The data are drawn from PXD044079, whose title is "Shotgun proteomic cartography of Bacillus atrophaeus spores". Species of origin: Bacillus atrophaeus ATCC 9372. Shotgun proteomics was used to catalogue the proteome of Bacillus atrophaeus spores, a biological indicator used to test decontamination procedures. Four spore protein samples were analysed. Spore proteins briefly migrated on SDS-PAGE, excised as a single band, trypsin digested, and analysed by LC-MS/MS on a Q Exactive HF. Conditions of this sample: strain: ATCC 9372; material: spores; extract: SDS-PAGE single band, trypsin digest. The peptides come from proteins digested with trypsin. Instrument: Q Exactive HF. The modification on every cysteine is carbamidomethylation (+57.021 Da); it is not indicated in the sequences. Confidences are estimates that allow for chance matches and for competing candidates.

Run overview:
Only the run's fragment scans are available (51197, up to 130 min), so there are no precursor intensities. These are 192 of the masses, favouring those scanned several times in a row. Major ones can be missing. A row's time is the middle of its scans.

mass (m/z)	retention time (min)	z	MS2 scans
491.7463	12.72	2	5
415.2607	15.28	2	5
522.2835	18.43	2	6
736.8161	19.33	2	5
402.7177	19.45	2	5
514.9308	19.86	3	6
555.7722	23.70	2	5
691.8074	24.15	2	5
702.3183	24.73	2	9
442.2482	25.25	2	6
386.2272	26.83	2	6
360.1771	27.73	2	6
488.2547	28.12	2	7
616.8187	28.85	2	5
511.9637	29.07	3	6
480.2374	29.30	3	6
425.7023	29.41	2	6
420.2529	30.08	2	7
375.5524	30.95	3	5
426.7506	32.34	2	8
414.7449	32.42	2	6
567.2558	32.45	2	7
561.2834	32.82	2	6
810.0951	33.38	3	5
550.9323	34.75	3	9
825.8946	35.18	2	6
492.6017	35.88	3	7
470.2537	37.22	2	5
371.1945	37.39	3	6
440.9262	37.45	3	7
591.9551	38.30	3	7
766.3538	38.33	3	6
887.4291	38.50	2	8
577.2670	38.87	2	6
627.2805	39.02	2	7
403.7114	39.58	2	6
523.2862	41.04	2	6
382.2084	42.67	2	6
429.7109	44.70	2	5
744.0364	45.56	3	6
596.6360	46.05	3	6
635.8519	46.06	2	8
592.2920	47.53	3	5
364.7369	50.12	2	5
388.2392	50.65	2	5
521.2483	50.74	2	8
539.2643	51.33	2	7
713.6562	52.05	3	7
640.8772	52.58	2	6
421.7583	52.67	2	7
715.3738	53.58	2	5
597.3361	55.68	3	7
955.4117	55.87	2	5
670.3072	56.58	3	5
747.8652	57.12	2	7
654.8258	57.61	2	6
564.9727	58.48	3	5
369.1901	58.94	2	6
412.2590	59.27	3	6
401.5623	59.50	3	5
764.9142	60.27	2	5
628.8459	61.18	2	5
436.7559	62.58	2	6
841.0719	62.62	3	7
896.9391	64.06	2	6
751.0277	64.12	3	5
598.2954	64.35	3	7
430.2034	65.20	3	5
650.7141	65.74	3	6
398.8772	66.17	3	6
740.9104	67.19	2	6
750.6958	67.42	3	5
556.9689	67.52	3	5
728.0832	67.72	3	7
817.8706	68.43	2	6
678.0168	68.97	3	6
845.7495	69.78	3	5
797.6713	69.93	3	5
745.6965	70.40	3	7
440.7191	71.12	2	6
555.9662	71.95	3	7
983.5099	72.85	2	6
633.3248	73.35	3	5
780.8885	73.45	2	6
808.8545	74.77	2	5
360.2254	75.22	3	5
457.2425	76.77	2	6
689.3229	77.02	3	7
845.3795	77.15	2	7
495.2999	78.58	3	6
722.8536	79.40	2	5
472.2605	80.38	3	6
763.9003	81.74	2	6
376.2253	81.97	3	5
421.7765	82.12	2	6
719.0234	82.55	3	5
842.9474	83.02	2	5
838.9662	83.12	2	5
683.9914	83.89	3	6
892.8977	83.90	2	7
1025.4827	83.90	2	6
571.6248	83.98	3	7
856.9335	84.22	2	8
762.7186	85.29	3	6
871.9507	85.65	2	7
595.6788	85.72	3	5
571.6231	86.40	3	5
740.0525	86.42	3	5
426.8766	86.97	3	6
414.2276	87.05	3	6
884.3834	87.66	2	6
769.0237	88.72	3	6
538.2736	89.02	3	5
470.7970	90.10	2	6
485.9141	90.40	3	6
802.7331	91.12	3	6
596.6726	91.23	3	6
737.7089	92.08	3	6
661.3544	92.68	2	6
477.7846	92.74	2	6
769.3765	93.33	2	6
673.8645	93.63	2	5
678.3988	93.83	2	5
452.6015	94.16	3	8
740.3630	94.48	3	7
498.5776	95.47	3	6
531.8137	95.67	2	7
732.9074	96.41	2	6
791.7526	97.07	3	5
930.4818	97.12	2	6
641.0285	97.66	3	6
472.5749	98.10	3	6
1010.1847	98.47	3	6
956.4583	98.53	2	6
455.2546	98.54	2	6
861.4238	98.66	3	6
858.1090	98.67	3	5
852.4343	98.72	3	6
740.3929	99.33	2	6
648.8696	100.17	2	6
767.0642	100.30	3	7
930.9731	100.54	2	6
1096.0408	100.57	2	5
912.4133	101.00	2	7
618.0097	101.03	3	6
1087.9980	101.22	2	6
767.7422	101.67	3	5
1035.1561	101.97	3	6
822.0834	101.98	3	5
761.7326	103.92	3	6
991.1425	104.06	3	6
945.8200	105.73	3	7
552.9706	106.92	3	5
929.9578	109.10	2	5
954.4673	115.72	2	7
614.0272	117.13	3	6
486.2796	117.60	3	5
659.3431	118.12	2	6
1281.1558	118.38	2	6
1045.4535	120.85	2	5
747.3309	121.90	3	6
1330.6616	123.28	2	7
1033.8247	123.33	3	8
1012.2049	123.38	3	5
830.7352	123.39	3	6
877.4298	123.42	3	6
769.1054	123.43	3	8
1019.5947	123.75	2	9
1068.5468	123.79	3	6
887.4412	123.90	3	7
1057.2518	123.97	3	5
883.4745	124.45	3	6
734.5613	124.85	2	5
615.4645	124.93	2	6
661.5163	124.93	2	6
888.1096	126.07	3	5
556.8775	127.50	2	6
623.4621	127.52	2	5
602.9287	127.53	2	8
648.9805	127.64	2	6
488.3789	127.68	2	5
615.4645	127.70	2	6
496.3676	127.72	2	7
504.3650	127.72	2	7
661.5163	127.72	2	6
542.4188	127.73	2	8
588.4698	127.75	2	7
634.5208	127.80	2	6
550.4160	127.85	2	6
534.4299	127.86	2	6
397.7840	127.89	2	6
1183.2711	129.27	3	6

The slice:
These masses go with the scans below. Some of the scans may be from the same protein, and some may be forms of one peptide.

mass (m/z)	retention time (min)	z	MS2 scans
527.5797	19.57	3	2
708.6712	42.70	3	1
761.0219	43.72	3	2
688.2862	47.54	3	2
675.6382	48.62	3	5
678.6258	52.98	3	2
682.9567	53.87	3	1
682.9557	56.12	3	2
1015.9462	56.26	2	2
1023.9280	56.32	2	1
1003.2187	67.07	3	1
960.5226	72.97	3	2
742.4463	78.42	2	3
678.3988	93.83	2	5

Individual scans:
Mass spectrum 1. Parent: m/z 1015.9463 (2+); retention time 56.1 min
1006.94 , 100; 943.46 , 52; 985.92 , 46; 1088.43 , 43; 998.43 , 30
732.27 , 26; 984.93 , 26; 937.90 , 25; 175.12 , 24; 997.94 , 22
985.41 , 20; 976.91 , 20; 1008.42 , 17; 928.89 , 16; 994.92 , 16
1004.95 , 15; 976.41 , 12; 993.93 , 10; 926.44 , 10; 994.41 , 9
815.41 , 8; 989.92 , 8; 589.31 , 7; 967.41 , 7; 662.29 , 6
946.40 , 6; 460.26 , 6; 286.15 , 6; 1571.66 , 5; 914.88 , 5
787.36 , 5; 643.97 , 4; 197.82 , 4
Candidate sequences:
- GTAMAYDQIDGAPEERER plus a sodium ion in place of a proton (+21.982 Da), site not determined | 40%
Source protein: Elongation factor Tu (tuf, A0ABN3ZL50), if the peptide is right
Assigned peaks: prec-H2O++ at 1006.94, y(8)+ at 943.46, b(10)+ at 1088.43, b(7)+ at 732.27, y(1)+ at 175.12, b(17)++ at 928.89, y(8)-NH3+ at 926.44, y(6)+ at 815.41, y(4)+ at 589.31, y(3)+ at 460.26, y(2)-H2O+ at 286.15, b(15)+ at 1571.66

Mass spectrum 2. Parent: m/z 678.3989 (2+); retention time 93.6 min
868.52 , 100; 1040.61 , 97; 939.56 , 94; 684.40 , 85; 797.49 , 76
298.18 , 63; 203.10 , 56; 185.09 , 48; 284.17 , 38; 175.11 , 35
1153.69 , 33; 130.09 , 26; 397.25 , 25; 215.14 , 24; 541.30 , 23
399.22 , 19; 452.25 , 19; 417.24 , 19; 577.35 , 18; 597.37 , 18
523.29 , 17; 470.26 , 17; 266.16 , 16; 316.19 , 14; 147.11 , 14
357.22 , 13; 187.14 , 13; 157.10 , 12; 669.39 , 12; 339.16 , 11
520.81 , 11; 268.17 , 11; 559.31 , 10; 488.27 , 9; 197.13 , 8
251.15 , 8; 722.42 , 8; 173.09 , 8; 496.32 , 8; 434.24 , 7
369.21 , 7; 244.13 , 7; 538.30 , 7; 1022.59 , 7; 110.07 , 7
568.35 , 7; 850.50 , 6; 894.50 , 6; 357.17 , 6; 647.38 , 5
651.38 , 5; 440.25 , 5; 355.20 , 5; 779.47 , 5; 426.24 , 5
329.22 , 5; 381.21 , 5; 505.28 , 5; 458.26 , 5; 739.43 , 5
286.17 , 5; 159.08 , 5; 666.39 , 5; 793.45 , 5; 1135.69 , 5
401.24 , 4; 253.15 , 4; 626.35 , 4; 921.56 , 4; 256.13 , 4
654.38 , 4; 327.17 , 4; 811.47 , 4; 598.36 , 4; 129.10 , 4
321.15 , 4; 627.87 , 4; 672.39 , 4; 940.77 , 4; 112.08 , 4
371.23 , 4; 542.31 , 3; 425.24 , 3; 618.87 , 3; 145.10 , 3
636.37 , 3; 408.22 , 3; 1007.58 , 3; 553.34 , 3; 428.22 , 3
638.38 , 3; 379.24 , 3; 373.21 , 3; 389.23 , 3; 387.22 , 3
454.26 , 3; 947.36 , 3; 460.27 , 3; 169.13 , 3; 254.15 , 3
Candidate sequences:
- TTLTAAISTVLHK | 99%
Source protein: Elongation factor Tu (tuf, A0ABN3ZL50)
Assigned peaks: y(8)+ at 868.52, y(10)+ at 1040.61, y(9)+ at 939.56, y(6)+ at 684.40, y(7)+ at 797.49, b(3)-H2O+ at 298.18, b(2)+ at 203.10, b(2)-H2O+ at 185.09, y(2)+ at 284.17, a(2)+ at 175.11, y(11)+ at 1153.69, y(1)-NH3+ at 130.09, y(3)+ at 397.25, internal TL at 215.14, b(6)-H2O+ at 541.30, b(4)-H2O+ at 399.22, b(4)+ at 417.24, y(11)++ at 577.35, y(5)+ at 597.37, b(5)-H2O+ at 470.26, y(2)-H2O+ at 266.16, b(3)+ at 316.19, y(1)+ at 147.11, internal TL-CO at 187.14, prec-H2O++ at 669.39, y(10)++ at 520.81, internal LTA-H2O at 268.17, b(6)+ at 559.31, b(5)+ at 488.27, internal TL-H2O at 197.13, internal LH at 251.15, internal TA at 173.09, y(4)+ at 496.32, internal TAA at 244.13, y(10)-H2O+ at 1022.59, H immonium at 110.07, y(11)-H2O++ at 568.35, y(7)-H2O+ at 779.47, internal LTA at 286.17, y(6)-H2O+ at 666.39, y(11)-H2O+ at 1135.69, internal ISTV at 401.24, y(9)-H2O+ at 921.56, b(7)-H2O+ at 654.38, y(1)-H2O+ at 129.10, y(12)++ at 627.87, b(7)+ at 672.39, y(12)-H2O++ at 618.87, internal TA-CO at 145.10, y(3)-H2O+ at 379.24, internal AIST at 373.21, internal TLTA at 387.22, a(5)+ at 460.27

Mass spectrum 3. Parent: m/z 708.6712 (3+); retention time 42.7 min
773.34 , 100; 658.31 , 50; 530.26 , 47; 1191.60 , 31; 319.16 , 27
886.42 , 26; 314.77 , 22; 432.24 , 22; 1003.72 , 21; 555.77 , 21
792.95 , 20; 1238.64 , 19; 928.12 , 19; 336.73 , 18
Candidate sequences:
- KSGKGTAMAYDQIDGAPEER | 90%
Source protein: Elongation factor Tu (tuf, A0ABN3ZL50)
Assigned peaks: y(7)+ at 773.34, y(6)+ at 658.31, y(4)+ at 530.26, y(8)+ at 886.42

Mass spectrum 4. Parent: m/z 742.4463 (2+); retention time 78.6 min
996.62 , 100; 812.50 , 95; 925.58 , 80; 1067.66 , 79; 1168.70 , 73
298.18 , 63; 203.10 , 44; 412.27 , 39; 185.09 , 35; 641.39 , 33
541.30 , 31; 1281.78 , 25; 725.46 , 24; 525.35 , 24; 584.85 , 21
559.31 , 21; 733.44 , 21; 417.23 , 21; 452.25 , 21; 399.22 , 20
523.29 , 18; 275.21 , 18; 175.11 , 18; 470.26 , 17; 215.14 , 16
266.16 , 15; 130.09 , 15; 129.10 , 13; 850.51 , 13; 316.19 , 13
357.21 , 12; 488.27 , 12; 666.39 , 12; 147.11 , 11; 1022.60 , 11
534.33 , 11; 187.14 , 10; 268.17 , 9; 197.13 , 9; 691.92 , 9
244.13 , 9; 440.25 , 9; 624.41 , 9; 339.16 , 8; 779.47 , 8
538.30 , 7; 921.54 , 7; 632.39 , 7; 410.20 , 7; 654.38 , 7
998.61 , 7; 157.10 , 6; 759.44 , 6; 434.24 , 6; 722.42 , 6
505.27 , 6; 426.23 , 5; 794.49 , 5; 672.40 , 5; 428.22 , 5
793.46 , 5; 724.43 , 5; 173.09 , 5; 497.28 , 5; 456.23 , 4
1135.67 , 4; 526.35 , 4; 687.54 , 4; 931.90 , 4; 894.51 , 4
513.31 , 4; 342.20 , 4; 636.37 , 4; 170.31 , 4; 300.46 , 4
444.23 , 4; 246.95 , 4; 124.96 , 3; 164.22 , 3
Compared with scan 2, this peptide measures about 128.09 Da heavier. Shared peaks include scan 2's b(2)+, b(3)+, b(4)+, b(5)+, b(6)+, b(7)+ and y(1)+. Shifted by that mass: scan 2's y(2)+ to 412.27 (y(3)+ here), y(3)+ to 525.35 (y(4)+ here), y(4)+ to 624.41 (y(5)+ here), y(5)+ to 725.46 (y(6)+ here), y(6)+ to 812.50 (y(7)+ here).
Candidate sequences:
- TTLTAAISTVLHKK | 99%
Source protein: Elongation factor Tu (tuf, A0ABN3ZL50)
Assigned peaks: y(9)+ at 996.62, y(7)+ at 812.50, y(8)+ at 925.58, y(10)+ at 1067.66, y(11)+ at 1168.70, b(3)-H2O+ at 298.18, b(2)+ at 203.10, y(3)+ at 412.27, b(2)-H2O+ at 185.09, y(12)++ at 641.39, b(6)-H2O+ at 541.30, y(12)+ at 1281.78, y(6)+ at 725.46, y(4)+ at 525.35, y(11)++ at 584.85, b(6)+ at 559.31, prec-H2O++ at 733.44, b(4)+ at 417.23, b(4)-H2O+ at 399.22, y(2)+ at 275.21, a(2)+ at 175.11, b(5)-H2O+ at 470.26, internal TL at 215.14, internal HK at 266.16, y(1)-NH3+ at 130.09, y(1)-H2O+ at 129.10, b(3)+ at 316.19, internal LTAA at 357.21, b(5)+ at 488.27, y(1)+ at 147.11, y(10)++ at 534.33, internal TL-CO at 187.14, internal TL-H2O at 197.13, y(13)++ at 691.92, internal TAA at 244.13, y(5)+ at 624.41, y(12)-H2O++ at 632.39, b(7)-H2O+ at 654.38, y(7)-H2O+ at 794.49, b(7)+ at 672.40, internal TA at 173.09

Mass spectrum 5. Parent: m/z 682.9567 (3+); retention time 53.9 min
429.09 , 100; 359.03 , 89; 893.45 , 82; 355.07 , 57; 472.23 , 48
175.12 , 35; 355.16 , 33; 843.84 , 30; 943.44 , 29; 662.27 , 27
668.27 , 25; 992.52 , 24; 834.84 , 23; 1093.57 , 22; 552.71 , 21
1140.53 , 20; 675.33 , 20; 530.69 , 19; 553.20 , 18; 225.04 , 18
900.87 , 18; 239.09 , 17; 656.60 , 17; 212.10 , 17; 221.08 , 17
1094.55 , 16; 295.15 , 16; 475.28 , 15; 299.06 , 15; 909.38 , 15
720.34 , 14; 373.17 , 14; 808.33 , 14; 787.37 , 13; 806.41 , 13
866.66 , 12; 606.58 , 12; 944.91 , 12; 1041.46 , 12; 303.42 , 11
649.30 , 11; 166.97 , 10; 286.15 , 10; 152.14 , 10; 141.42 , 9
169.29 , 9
Candidate sequences:
- GTAMAYDQIDGAPEERER with a potassium ion in place of a proton (+37.956 Da); the site is not settled | 40%
Source protein: Elongation factor Tu (tuf, A0ABN3ZL50), if the peptide is right
Assigned peaks: y(8)++ at 472.23, y(1)+ at 175.12, internal GAPE at 355.16, y(14)++ at 843.84, y(8)+ at 943.44, y(14)-H2O++ at 834.84, y(15)-NH3++ at 900.87, b(3)-H2O+ at 212.10, y(4)++ at 295.15, y(15)++ at 909.38, y(13)++ at 808.33, y(15)+++ at 606.58, y(16)++ at 944.91, y(9)-NH3+ at 1041.46, y(2)-H2O+ at 286.15

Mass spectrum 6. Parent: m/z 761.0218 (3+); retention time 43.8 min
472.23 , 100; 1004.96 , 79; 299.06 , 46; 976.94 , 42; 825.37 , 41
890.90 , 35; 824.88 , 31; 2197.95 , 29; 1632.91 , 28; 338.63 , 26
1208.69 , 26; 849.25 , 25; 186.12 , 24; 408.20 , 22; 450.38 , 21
Candidate sequences:
- SGKGTAMAYDQIDGAPEERER | 60%
Source protein: Elongation factor Tu (tuf, A0ABN3ZL50), if the peptide is right
Assigned peaks: y(8)++ at 472.23, y(18)++ at 1004.96, y(14)++ at 824.88, internal GK at 186.12, y(6)++ at 408.20

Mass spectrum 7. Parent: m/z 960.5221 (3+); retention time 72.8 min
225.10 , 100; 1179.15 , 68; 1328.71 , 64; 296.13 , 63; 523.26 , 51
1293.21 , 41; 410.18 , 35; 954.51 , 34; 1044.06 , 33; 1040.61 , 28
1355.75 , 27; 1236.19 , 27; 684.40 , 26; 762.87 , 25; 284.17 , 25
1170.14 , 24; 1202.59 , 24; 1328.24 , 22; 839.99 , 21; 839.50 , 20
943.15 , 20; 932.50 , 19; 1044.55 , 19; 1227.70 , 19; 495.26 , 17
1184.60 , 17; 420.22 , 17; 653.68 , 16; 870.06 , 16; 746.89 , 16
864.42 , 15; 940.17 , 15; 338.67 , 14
Compared with scan 2, the neutral mass is about 1523.76 Da heavier. The peaks in common include scan 2's y(2)+, y(6)+ and y(10)+.
Candidate sequences:
- SHANIGTIGHVDHGKTTLTAAISTVLHK | 90%
Source protein: Elongation factor Tu (tuf, A0ABN3ZL50)
Assigned peaks: b(2)+ at 225.10, y(23)++ at 1179.15, b(3)+ at 296.13, b(5)+ at 523.26, b(4)+ at 410.18, prec-H2O+++ at 954.51, y(10)+ at 1040.61, y(6)+ at 684.40, b(15)++ at 762.87, y(2)+ at 284.17, y(23)-H2O++ at 1170.14, b(12)+ at 1202.59, y(26)++ at 1328.24, y(16)++ at 839.50, b(12)-H2O+ at 1184.60

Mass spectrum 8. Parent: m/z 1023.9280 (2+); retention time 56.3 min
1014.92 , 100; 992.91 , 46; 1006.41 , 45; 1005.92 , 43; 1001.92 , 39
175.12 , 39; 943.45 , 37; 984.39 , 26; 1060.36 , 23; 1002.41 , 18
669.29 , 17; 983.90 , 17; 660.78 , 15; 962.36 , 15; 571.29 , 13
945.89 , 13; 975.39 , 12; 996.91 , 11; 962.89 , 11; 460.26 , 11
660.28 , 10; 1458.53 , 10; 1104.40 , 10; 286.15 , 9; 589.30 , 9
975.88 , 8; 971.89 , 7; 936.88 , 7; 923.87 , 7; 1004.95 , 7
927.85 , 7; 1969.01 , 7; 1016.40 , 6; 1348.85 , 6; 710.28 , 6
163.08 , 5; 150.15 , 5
Candidate sequences:
- GTAMAYDQIDGAPEERER + a calcium ion in place of two protons (+37.947 Da) (site open) | 40%
Source protein: Elongation factor Tu (tuf, A0ABN3ZL50), if the peptide is right
Assigned peaks: prec-H2O++ at 1014.92, y(1)+ at 175.12, y(8)+ at 943.45, y(11)++ at 669.29, y(11)-NH3++ at 660.78, y(4)-H2O+ at 571.29, y(3)+ at 460.26, y(11)-H2O++ at 660.28, b(10)+ at 1104.40, y(2)-H2O+ at 286.15, y(4)+ at 589.30, b(7)+ at 710.28

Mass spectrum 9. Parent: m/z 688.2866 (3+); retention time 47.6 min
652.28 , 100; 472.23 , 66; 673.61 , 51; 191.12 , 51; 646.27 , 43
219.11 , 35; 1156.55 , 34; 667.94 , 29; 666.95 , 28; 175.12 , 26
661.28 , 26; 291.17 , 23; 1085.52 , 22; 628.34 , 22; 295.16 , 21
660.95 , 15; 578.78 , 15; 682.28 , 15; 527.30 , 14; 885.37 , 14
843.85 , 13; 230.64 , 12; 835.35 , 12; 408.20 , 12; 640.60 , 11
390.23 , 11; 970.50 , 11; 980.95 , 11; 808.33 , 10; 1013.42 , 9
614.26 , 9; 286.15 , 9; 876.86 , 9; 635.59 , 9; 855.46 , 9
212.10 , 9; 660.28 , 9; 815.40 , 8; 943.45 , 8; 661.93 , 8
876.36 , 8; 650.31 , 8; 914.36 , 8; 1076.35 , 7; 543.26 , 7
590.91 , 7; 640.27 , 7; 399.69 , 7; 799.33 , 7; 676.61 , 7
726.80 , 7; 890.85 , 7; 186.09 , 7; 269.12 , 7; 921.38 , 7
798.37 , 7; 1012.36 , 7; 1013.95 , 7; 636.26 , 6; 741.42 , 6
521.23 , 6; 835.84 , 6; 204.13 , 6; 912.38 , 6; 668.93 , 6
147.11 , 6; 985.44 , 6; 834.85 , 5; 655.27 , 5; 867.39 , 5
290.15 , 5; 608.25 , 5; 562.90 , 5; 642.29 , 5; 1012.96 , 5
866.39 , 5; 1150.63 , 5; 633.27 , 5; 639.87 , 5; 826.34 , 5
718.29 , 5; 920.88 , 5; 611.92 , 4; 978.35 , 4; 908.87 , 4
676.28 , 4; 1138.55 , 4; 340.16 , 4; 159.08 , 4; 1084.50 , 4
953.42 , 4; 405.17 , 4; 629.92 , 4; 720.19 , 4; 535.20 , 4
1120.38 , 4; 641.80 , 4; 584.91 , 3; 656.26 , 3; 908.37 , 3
Candidate sequences:
- GTAM[Oxidation]AYDQIDGAPEERER, carrying a calcium ion in place of two protons (+37.947 Da) at an undetermined site | 90%
Source protein: Elongation factor Tu (tuf, A0ABN3ZL50)
Assigned peaks: y(8)++ at 472.23, prec-CH4SO+++ at 666.95, y(1)+ at 175.12, y(4)++ at 295.16, prec-H2O+++ at 682.28, y(14)++ at 843.85, y(3)++ at 230.64, y(14)-NH3++ at 835.35, y(6)++ at 408.20, y(13)++ at 808.33, y(2)-H2O+ at 286.15, y(16)+++ at 635.59, b(3)-H2O+ at 212.10, y(6)+ at 815.40, y(8)+ at 943.45, y(11)++ at 650.31, y(6)-NH3++ at 399.69, y(13)-H2O++ at 799.33, y(12)++ at 726.80, y(6)-NH3+ at 798.37, y(9)-NH3++ at 521.23, y(14)-H2O++ at 834.85, y(12)-NH3++ at 718.29, y(15)+++ at 611.92, y(15)-NH3++ at 908.87, b(2)+ at 159.08, b(10)+ at 1120.38, y(11)-NH3++ at 641.80, y(15)-H2O++ at 908.37

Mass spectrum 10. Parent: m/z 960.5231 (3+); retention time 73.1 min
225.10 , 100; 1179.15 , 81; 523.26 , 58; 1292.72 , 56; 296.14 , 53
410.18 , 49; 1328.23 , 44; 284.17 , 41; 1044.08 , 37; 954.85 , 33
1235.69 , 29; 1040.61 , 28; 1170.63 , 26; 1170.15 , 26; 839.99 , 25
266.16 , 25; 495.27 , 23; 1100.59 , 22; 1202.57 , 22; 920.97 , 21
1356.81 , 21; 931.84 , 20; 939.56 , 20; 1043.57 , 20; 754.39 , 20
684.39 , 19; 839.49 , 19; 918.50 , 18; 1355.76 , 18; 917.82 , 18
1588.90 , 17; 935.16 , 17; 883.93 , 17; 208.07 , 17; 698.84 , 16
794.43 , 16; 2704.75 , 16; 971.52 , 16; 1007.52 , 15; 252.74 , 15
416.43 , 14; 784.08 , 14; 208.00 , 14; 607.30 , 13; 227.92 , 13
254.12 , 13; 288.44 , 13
Same precursor as scan 7 and at about the same time. The peaks in common include scan 7's b(4)+, b(5)+, y(2)+, y(6)+, y(10)+, y(16)++, y(23)++ and y(26)++.
Candidate sequences:
- SHANIGTIGHVDHGKTTLTAAISTVLHK | 90%
Source protein: Elongation factor Tu (tuf, A0ABN3ZL50)
Assigned peaks: b(2)+ at 225.10, y(23)++ at 1179.15, b(5)+ at 523.26, y(25)++ at 1292.72, b(3)+ at 296.14, b(4)+ at 410.18, y(26)++ at 1328.23, y(2)+ at 284.17, y(20)++ isotope at 1044.08, prec-NH3+++ at 954.85, y(24)++ at 1235.69, y(10)+ at 1040.61, y(23)-NH3++ at 1170.63, y(23)-H2O++ at 1170.15, y(16)++ isotope at 839.99, y(2)-H2O+ at 266.16, a(5)+ at 495.27, y(9)+ at 939.56, y(20)++ at 1043.57, y(6)+ at 684.39, y(16)++ at 839.49, b(14)++ at 698.84, b(8)+ at 794.43

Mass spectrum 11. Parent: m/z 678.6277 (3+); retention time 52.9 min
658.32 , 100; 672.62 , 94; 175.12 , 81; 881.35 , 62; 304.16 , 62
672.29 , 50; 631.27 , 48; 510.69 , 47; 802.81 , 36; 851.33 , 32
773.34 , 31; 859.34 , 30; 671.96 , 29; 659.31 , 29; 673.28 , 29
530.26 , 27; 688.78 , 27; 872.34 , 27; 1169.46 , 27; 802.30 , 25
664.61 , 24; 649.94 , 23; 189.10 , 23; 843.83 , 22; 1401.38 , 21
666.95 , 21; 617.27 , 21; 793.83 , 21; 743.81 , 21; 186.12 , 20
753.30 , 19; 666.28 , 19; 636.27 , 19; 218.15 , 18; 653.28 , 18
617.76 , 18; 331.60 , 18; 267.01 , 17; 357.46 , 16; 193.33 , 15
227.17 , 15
Candidate sequences:
- SGKGTAMAYDQIDGAPEER plus a potassium ion in place of a proton (+37.956 Da), site not determined | 40%
Source protein: Elongation factor Tu (tuf, A0ABN3ZL50), if the peptide is right
Assigned peaks: y(6)+ at 658.32, prec-H2O+++ at 672.62, y(1)+ at 175.12, y(16)++ at 881.35, y(2)+ at 304.16, b(12)++ at 631.27, b(10)++ at 510.69, y(7)+ at 773.34, y(4)+ at 530.26, b(13)++ at 688.78, y(16)-H2O++ at 872.34, y(15)-H2O++ at 843.83, y(14)-NH3++ at 793.83, b(15)-H2O++ at 743.81, internal GK at 186.12

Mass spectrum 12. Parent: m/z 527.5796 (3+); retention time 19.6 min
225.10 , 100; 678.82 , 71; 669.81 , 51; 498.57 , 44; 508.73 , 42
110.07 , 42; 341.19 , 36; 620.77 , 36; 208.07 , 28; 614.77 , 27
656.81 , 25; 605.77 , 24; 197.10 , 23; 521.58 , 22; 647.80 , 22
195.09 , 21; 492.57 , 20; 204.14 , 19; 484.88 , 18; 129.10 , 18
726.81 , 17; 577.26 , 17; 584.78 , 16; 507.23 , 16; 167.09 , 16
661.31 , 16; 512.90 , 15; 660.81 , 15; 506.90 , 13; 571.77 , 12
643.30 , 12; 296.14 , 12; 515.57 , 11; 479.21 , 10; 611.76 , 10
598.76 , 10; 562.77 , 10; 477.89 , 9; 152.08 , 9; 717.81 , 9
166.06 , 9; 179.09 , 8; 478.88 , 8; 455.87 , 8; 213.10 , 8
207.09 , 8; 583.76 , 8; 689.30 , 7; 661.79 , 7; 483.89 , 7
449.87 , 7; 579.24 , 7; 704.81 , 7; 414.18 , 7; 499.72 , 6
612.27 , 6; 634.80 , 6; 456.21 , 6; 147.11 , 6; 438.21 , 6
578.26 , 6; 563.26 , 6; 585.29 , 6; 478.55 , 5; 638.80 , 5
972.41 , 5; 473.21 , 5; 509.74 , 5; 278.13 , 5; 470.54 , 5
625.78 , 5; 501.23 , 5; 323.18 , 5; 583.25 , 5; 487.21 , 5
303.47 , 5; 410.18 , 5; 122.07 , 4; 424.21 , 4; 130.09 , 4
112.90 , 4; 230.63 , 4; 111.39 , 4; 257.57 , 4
Against scan 7, this peptide measures about 1298.83 Da lighter. Recurring here: that scan's b(2)+, b(3)+ and b(4)+. Moved by the same mass, divided by the ion's charge: scan 7's y(26)++ to 678.82 (y(13)++ here).
Candidate sequences:
- SHANIGTIGHVDHGK and a calcium ion in place of two protons (+37.947 Da), position not fixed by the fragments | 90%
Source protein: Elongation factor Tu (tuf, A0ABN3ZL50)
Assigned peaks: b(2)+ at 225.10, y(13)++ at 678.82, y(13)-H2O++ at 669.81, y(14)+++ at 498.57, H immonium at 110.07, y(3)+ at 341.19, b(12)++ at 620.77, a(2)+ at 197.10, prec-H2O+++ at 521.58, internal GH at 195.09, y(2)+ at 204.14, y(1)-H2O+ at 129.10, internal GH-CO at 167.09, y(12)++ at 643.30, b(3)+ at 296.14, b(12)-H2O++ at 611.76, b(14)++ at 717.81, b(2)-H2O+ at 207.09, b(13)++ at 689.30, y(12)-NH3++ at 634.80, y(1)+ at 147.11, b(6)-NH3+ at 563.26, b(3)-H2O+ at 278.13, y(9)++ at 501.23, y(3)-H2O+ at 323.18, b(4)+ at 410.18, y(1)-NH3+ at 130.09

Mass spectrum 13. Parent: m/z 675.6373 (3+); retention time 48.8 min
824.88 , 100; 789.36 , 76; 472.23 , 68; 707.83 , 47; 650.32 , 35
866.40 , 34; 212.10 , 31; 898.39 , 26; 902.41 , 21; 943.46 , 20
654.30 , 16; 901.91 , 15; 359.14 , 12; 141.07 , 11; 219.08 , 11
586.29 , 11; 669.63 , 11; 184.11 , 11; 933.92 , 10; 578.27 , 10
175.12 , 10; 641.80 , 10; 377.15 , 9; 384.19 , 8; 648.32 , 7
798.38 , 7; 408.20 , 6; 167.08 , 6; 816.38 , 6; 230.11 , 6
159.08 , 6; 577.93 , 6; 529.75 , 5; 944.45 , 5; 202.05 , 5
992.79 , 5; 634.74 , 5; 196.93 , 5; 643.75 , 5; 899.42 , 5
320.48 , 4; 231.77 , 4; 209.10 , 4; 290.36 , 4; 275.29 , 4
Against scan 9, this peptide measures about 37.95 Da lighter. Recurring here: scan 9's b(2)+, y(1)+, y(6)++, y(8)+, y(8)++ and y(11)++. Shifted by that mass, divided by the ion's charge: scan 9's y(12)++ to 707.83, y(13)++ to 789.36, y(14)++ to 824.88.
Candidate sequences:
- GTAM[Oxidation]AYDQIDGAPEERER | 99%
Source protein: Elongation factor Tu (tuf, A0ABN3ZL50)
Assigned peaks: y(14)++ at 824.88, y(13)++ at 789.36, y(8)++ at 472.23, y(12)++ at 707.83, y(11)++ at 650.32, y(15)-CH4SO++ at 866.40, b(3)-H2O+ at 212.10, y(15)++ at 898.39, y(16)-CH4SO++ isotope at 902.41, y(8)+ at 943.46, prec-CH4SO+++ at 654.30, y(16)-CH4SO++ at 901.91, b(4)-H2O+ at 359.14, b(2)-H2O+ at 141.07, internal AM[Oxidation] at 219.08, y(10)++ at 586.29, prec-H2O+++ at 669.63, y(16)++ at 933.92, y(1)+ at 175.12, y(11)-NH3++ at 641.80, b(4)+ at 377.15, b(5)-CH4SO+ at 384.19, y(6)-NH3+ at 798.38, y(6)++ at 408.20, b(3)+ at 230.11, b(2)+ at 159.08, y(9)++ at 529.75

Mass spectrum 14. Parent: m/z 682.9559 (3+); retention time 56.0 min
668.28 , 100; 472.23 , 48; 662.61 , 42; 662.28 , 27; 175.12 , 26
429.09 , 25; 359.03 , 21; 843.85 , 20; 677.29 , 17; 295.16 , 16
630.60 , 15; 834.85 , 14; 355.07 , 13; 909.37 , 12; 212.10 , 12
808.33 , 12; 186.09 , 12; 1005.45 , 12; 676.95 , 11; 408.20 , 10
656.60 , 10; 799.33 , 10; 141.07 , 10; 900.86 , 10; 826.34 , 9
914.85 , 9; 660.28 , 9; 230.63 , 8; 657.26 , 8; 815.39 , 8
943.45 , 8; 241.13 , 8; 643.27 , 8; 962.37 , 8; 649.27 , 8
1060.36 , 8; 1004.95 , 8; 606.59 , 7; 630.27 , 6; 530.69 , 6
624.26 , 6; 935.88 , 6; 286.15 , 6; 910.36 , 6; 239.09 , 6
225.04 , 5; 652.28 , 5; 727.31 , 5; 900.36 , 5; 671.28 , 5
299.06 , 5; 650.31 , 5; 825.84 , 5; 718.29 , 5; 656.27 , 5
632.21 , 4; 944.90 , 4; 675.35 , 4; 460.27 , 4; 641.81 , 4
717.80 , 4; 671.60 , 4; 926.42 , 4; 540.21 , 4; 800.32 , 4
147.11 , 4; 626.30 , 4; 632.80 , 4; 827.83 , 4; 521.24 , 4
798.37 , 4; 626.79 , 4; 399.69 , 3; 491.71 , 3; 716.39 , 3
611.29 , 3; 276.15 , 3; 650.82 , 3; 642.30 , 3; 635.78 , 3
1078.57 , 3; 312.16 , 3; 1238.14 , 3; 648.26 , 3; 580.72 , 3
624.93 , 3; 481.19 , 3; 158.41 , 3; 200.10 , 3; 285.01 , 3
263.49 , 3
Against scan 9, the neutral mass is about 15.99 Da lighter. The peaks in common include that scan's y(4)++, y(6)+, y(6)++, y(8)+, y(8)++, y(11)++, y(13)++ and y(14)++. Moved by the same mass, divided by the ion's charge: that scan's y(15)+++ to 606.59, y(16)+++ to 630.27.
Candidate sequences:
- GTAMAYDQIDGAPEERER plus a calcium ion in place of two protons (+37.947 Da), site not determined | 90%
Source protein: Elongation factor Tu (tuf, A0ABN3ZL50)
Assigned peaks: y(8)++ at 472.23, y(1)+ at 175.12, y(14)++ at 843.85, prec-NH3+++ at 677.29, y(4)++ at 295.16, y(14)-H2O++ at 834.85, y(15)++ at 909.37, b(3)-H2O+ at 212.10, y(13)++ at 808.33, prec-H2O+++ at 676.95, y(6)++ at 408.20, y(13)-H2O++ at 799.33, b(2)-H2O+ at 141.07, y(15)-NH3++ at 900.86, y(3)++ at 230.63, y(6)+ at 815.39, y(8)+ at 943.45, y(15)+++ at 606.59, y(16)+++ at 630.27, y(16)-H2O++ at 935.88, y(2)-H2O+ at 286.15, y(15)-H2O++ at 900.36, y(11)++ at 650.31, y(12)-NH3++ at 718.29, y(16)++ at 944.90, y(3)+ at 460.27, y(11)-NH3++ at 641.81, y(12)-H2O++ at 717.80, y(8)-NH3+ at 926.42, y(9)-NH3++ at 521.24, y(6)-NH3+ at 798.37, y(6)-NH3++ at 399.69

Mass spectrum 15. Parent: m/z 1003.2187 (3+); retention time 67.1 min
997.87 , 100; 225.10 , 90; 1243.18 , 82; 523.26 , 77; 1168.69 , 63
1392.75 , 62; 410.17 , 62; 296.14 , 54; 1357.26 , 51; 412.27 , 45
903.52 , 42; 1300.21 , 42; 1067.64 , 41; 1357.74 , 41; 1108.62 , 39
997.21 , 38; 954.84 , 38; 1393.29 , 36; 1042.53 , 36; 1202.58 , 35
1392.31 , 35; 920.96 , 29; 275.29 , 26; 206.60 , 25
Compared with scan 10, this peptide measures about 128.09 Da heavier. Recurring here: scan 10's b(2)+, b(3)+, b(4)+ and b(5)+. Shifted by that mass, divided by the ion's charge: that scan's y(2)+ to 412.27 (y(3)+ here), y(9)+ to 1067.64 (y(10)+ here), y(10)+ to 1168.69 (y(11)+ here), y(16)++ to 903.52 (y(17)++ here), y(23)++ to 1243.18 (y(24)++ here).
Candidate sequences:
- SHANIGTIGHVDHGKTTLTAAISTVLHKK | 90%
Source protein: Elongation factor Tu (tuf, A0ABN3ZL50)
Assigned peaks: b(2)+ at 225.10, y(24)++ at 1243.18, b(5)+ at 523.26, y(11)+ at 1168.69, b(4)+ at 410.17, b(3)+ at 296.14, y(3)+ at 412.27, y(17)++ at 903.52, y(10)+ at 1067.64, prec-H2O+++ at 997.21, b(12)+ at 1202.58

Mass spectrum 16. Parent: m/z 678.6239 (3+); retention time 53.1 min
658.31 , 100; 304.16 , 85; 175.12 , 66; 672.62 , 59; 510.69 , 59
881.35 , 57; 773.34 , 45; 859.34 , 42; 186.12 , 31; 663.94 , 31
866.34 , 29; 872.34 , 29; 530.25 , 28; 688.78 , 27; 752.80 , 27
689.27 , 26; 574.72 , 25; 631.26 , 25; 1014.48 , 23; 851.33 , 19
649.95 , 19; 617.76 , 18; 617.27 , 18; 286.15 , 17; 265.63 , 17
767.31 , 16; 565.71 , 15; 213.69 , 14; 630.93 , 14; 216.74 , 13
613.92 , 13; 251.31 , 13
Candidate sequences:
- SGKGTAMAYDQIDGAPEER with a calcium ion in place of two protons (+37.947 Da); the site is not settled | 40%
Source protein: Elongation factor Tu (tuf, A0ABN3ZL50), if the peptide is right
Assigned peaks: y(6)+ at 658.31, y(2)+ at 304.16, y(1)+ at 175.12, prec-H2O+++ at 672.62, b(10)++ at 510.69, y(16)++ at 881.35, y(7)+ at 773.34, internal GK at 186.12, y(16)-H2O++ at 872.34, y(4)+ at 530.25, b(13)++ at 688.78, b(15)++ at 752.80, b(11)++ at 574.72, b(12)++ at 631.26, y(9)+ at 1014.48, y(2)-H2O+ at 286.15, y(4)++ at 265.63, b(11)-H2O++ at 565.71

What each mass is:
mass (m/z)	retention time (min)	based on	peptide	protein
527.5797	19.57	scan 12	SHANIGTIGHVDHGK, carrying a calcium ion in place of two protons (+37.947 Da) at an undetermined site	tuf
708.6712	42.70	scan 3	KSGKGTAMAYDQIDGAPEER	tuf
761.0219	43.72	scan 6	SGKGTAMAYDQIDGAPEERER (uncertain)	tuf, if the peptide is right
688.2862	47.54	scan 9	GTAM[Oxidation]AYDQIDGAPEERER with a calcium ion in place of two protons (+37.947 Da); the site is not settled	tuf
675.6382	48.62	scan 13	GTAM[Oxidation]AYDQIDGAPEERER	tuf
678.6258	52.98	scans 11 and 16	SGKGTAMAYDQIDGAPEER plus a calcium ion in place of two protons (+37.947 Da), site not determined (only a guess)	tuf, if the peptide is right
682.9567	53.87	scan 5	GTAMAYDQIDGAPEERER and a potassium ion in place of a proton (+37.956 Da), position not fixed by the fragments (only a guess)	tuf, if the peptide is right
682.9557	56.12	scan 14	GTAMAYDQIDGAPEERER, carrying a calcium ion in place of two protons (+37.947 Da) at an undetermined site	tuf
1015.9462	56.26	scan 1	GTAMAYDQIDGAPEERER with a sodium ion in place of a proton (+21.982 Da); the site is not settled (only a guess)	tuf, if the peptide is right
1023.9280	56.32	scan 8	GTAMAYDQIDGAPEERER, carrying a calcium ion in place of two protons (+37.947 Da) at an undetermined site (only a guess)	tuf, if the peptide is right
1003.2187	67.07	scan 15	SHANIGTIGHVDHGKTTLTAAISTVLHKK	tuf
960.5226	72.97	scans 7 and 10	SHANIGTIGHVDHGKTTLTAAISTVLHK	tuf
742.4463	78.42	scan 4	TTLTAAISTVLHKK	tuf
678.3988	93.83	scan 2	TTLTAAISTVLHK	tuf

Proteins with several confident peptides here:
- Scans 2, 3, 4, 7, 9, 10, 12, 13, 14 and 15: 7 peptides of Elongation factor Tu (tuf, A0ABN3ZL50). These scans cover residues 11-60 of its 396 residues. Scans 1, 5, 6, 8, 11 and 16 may belong here too.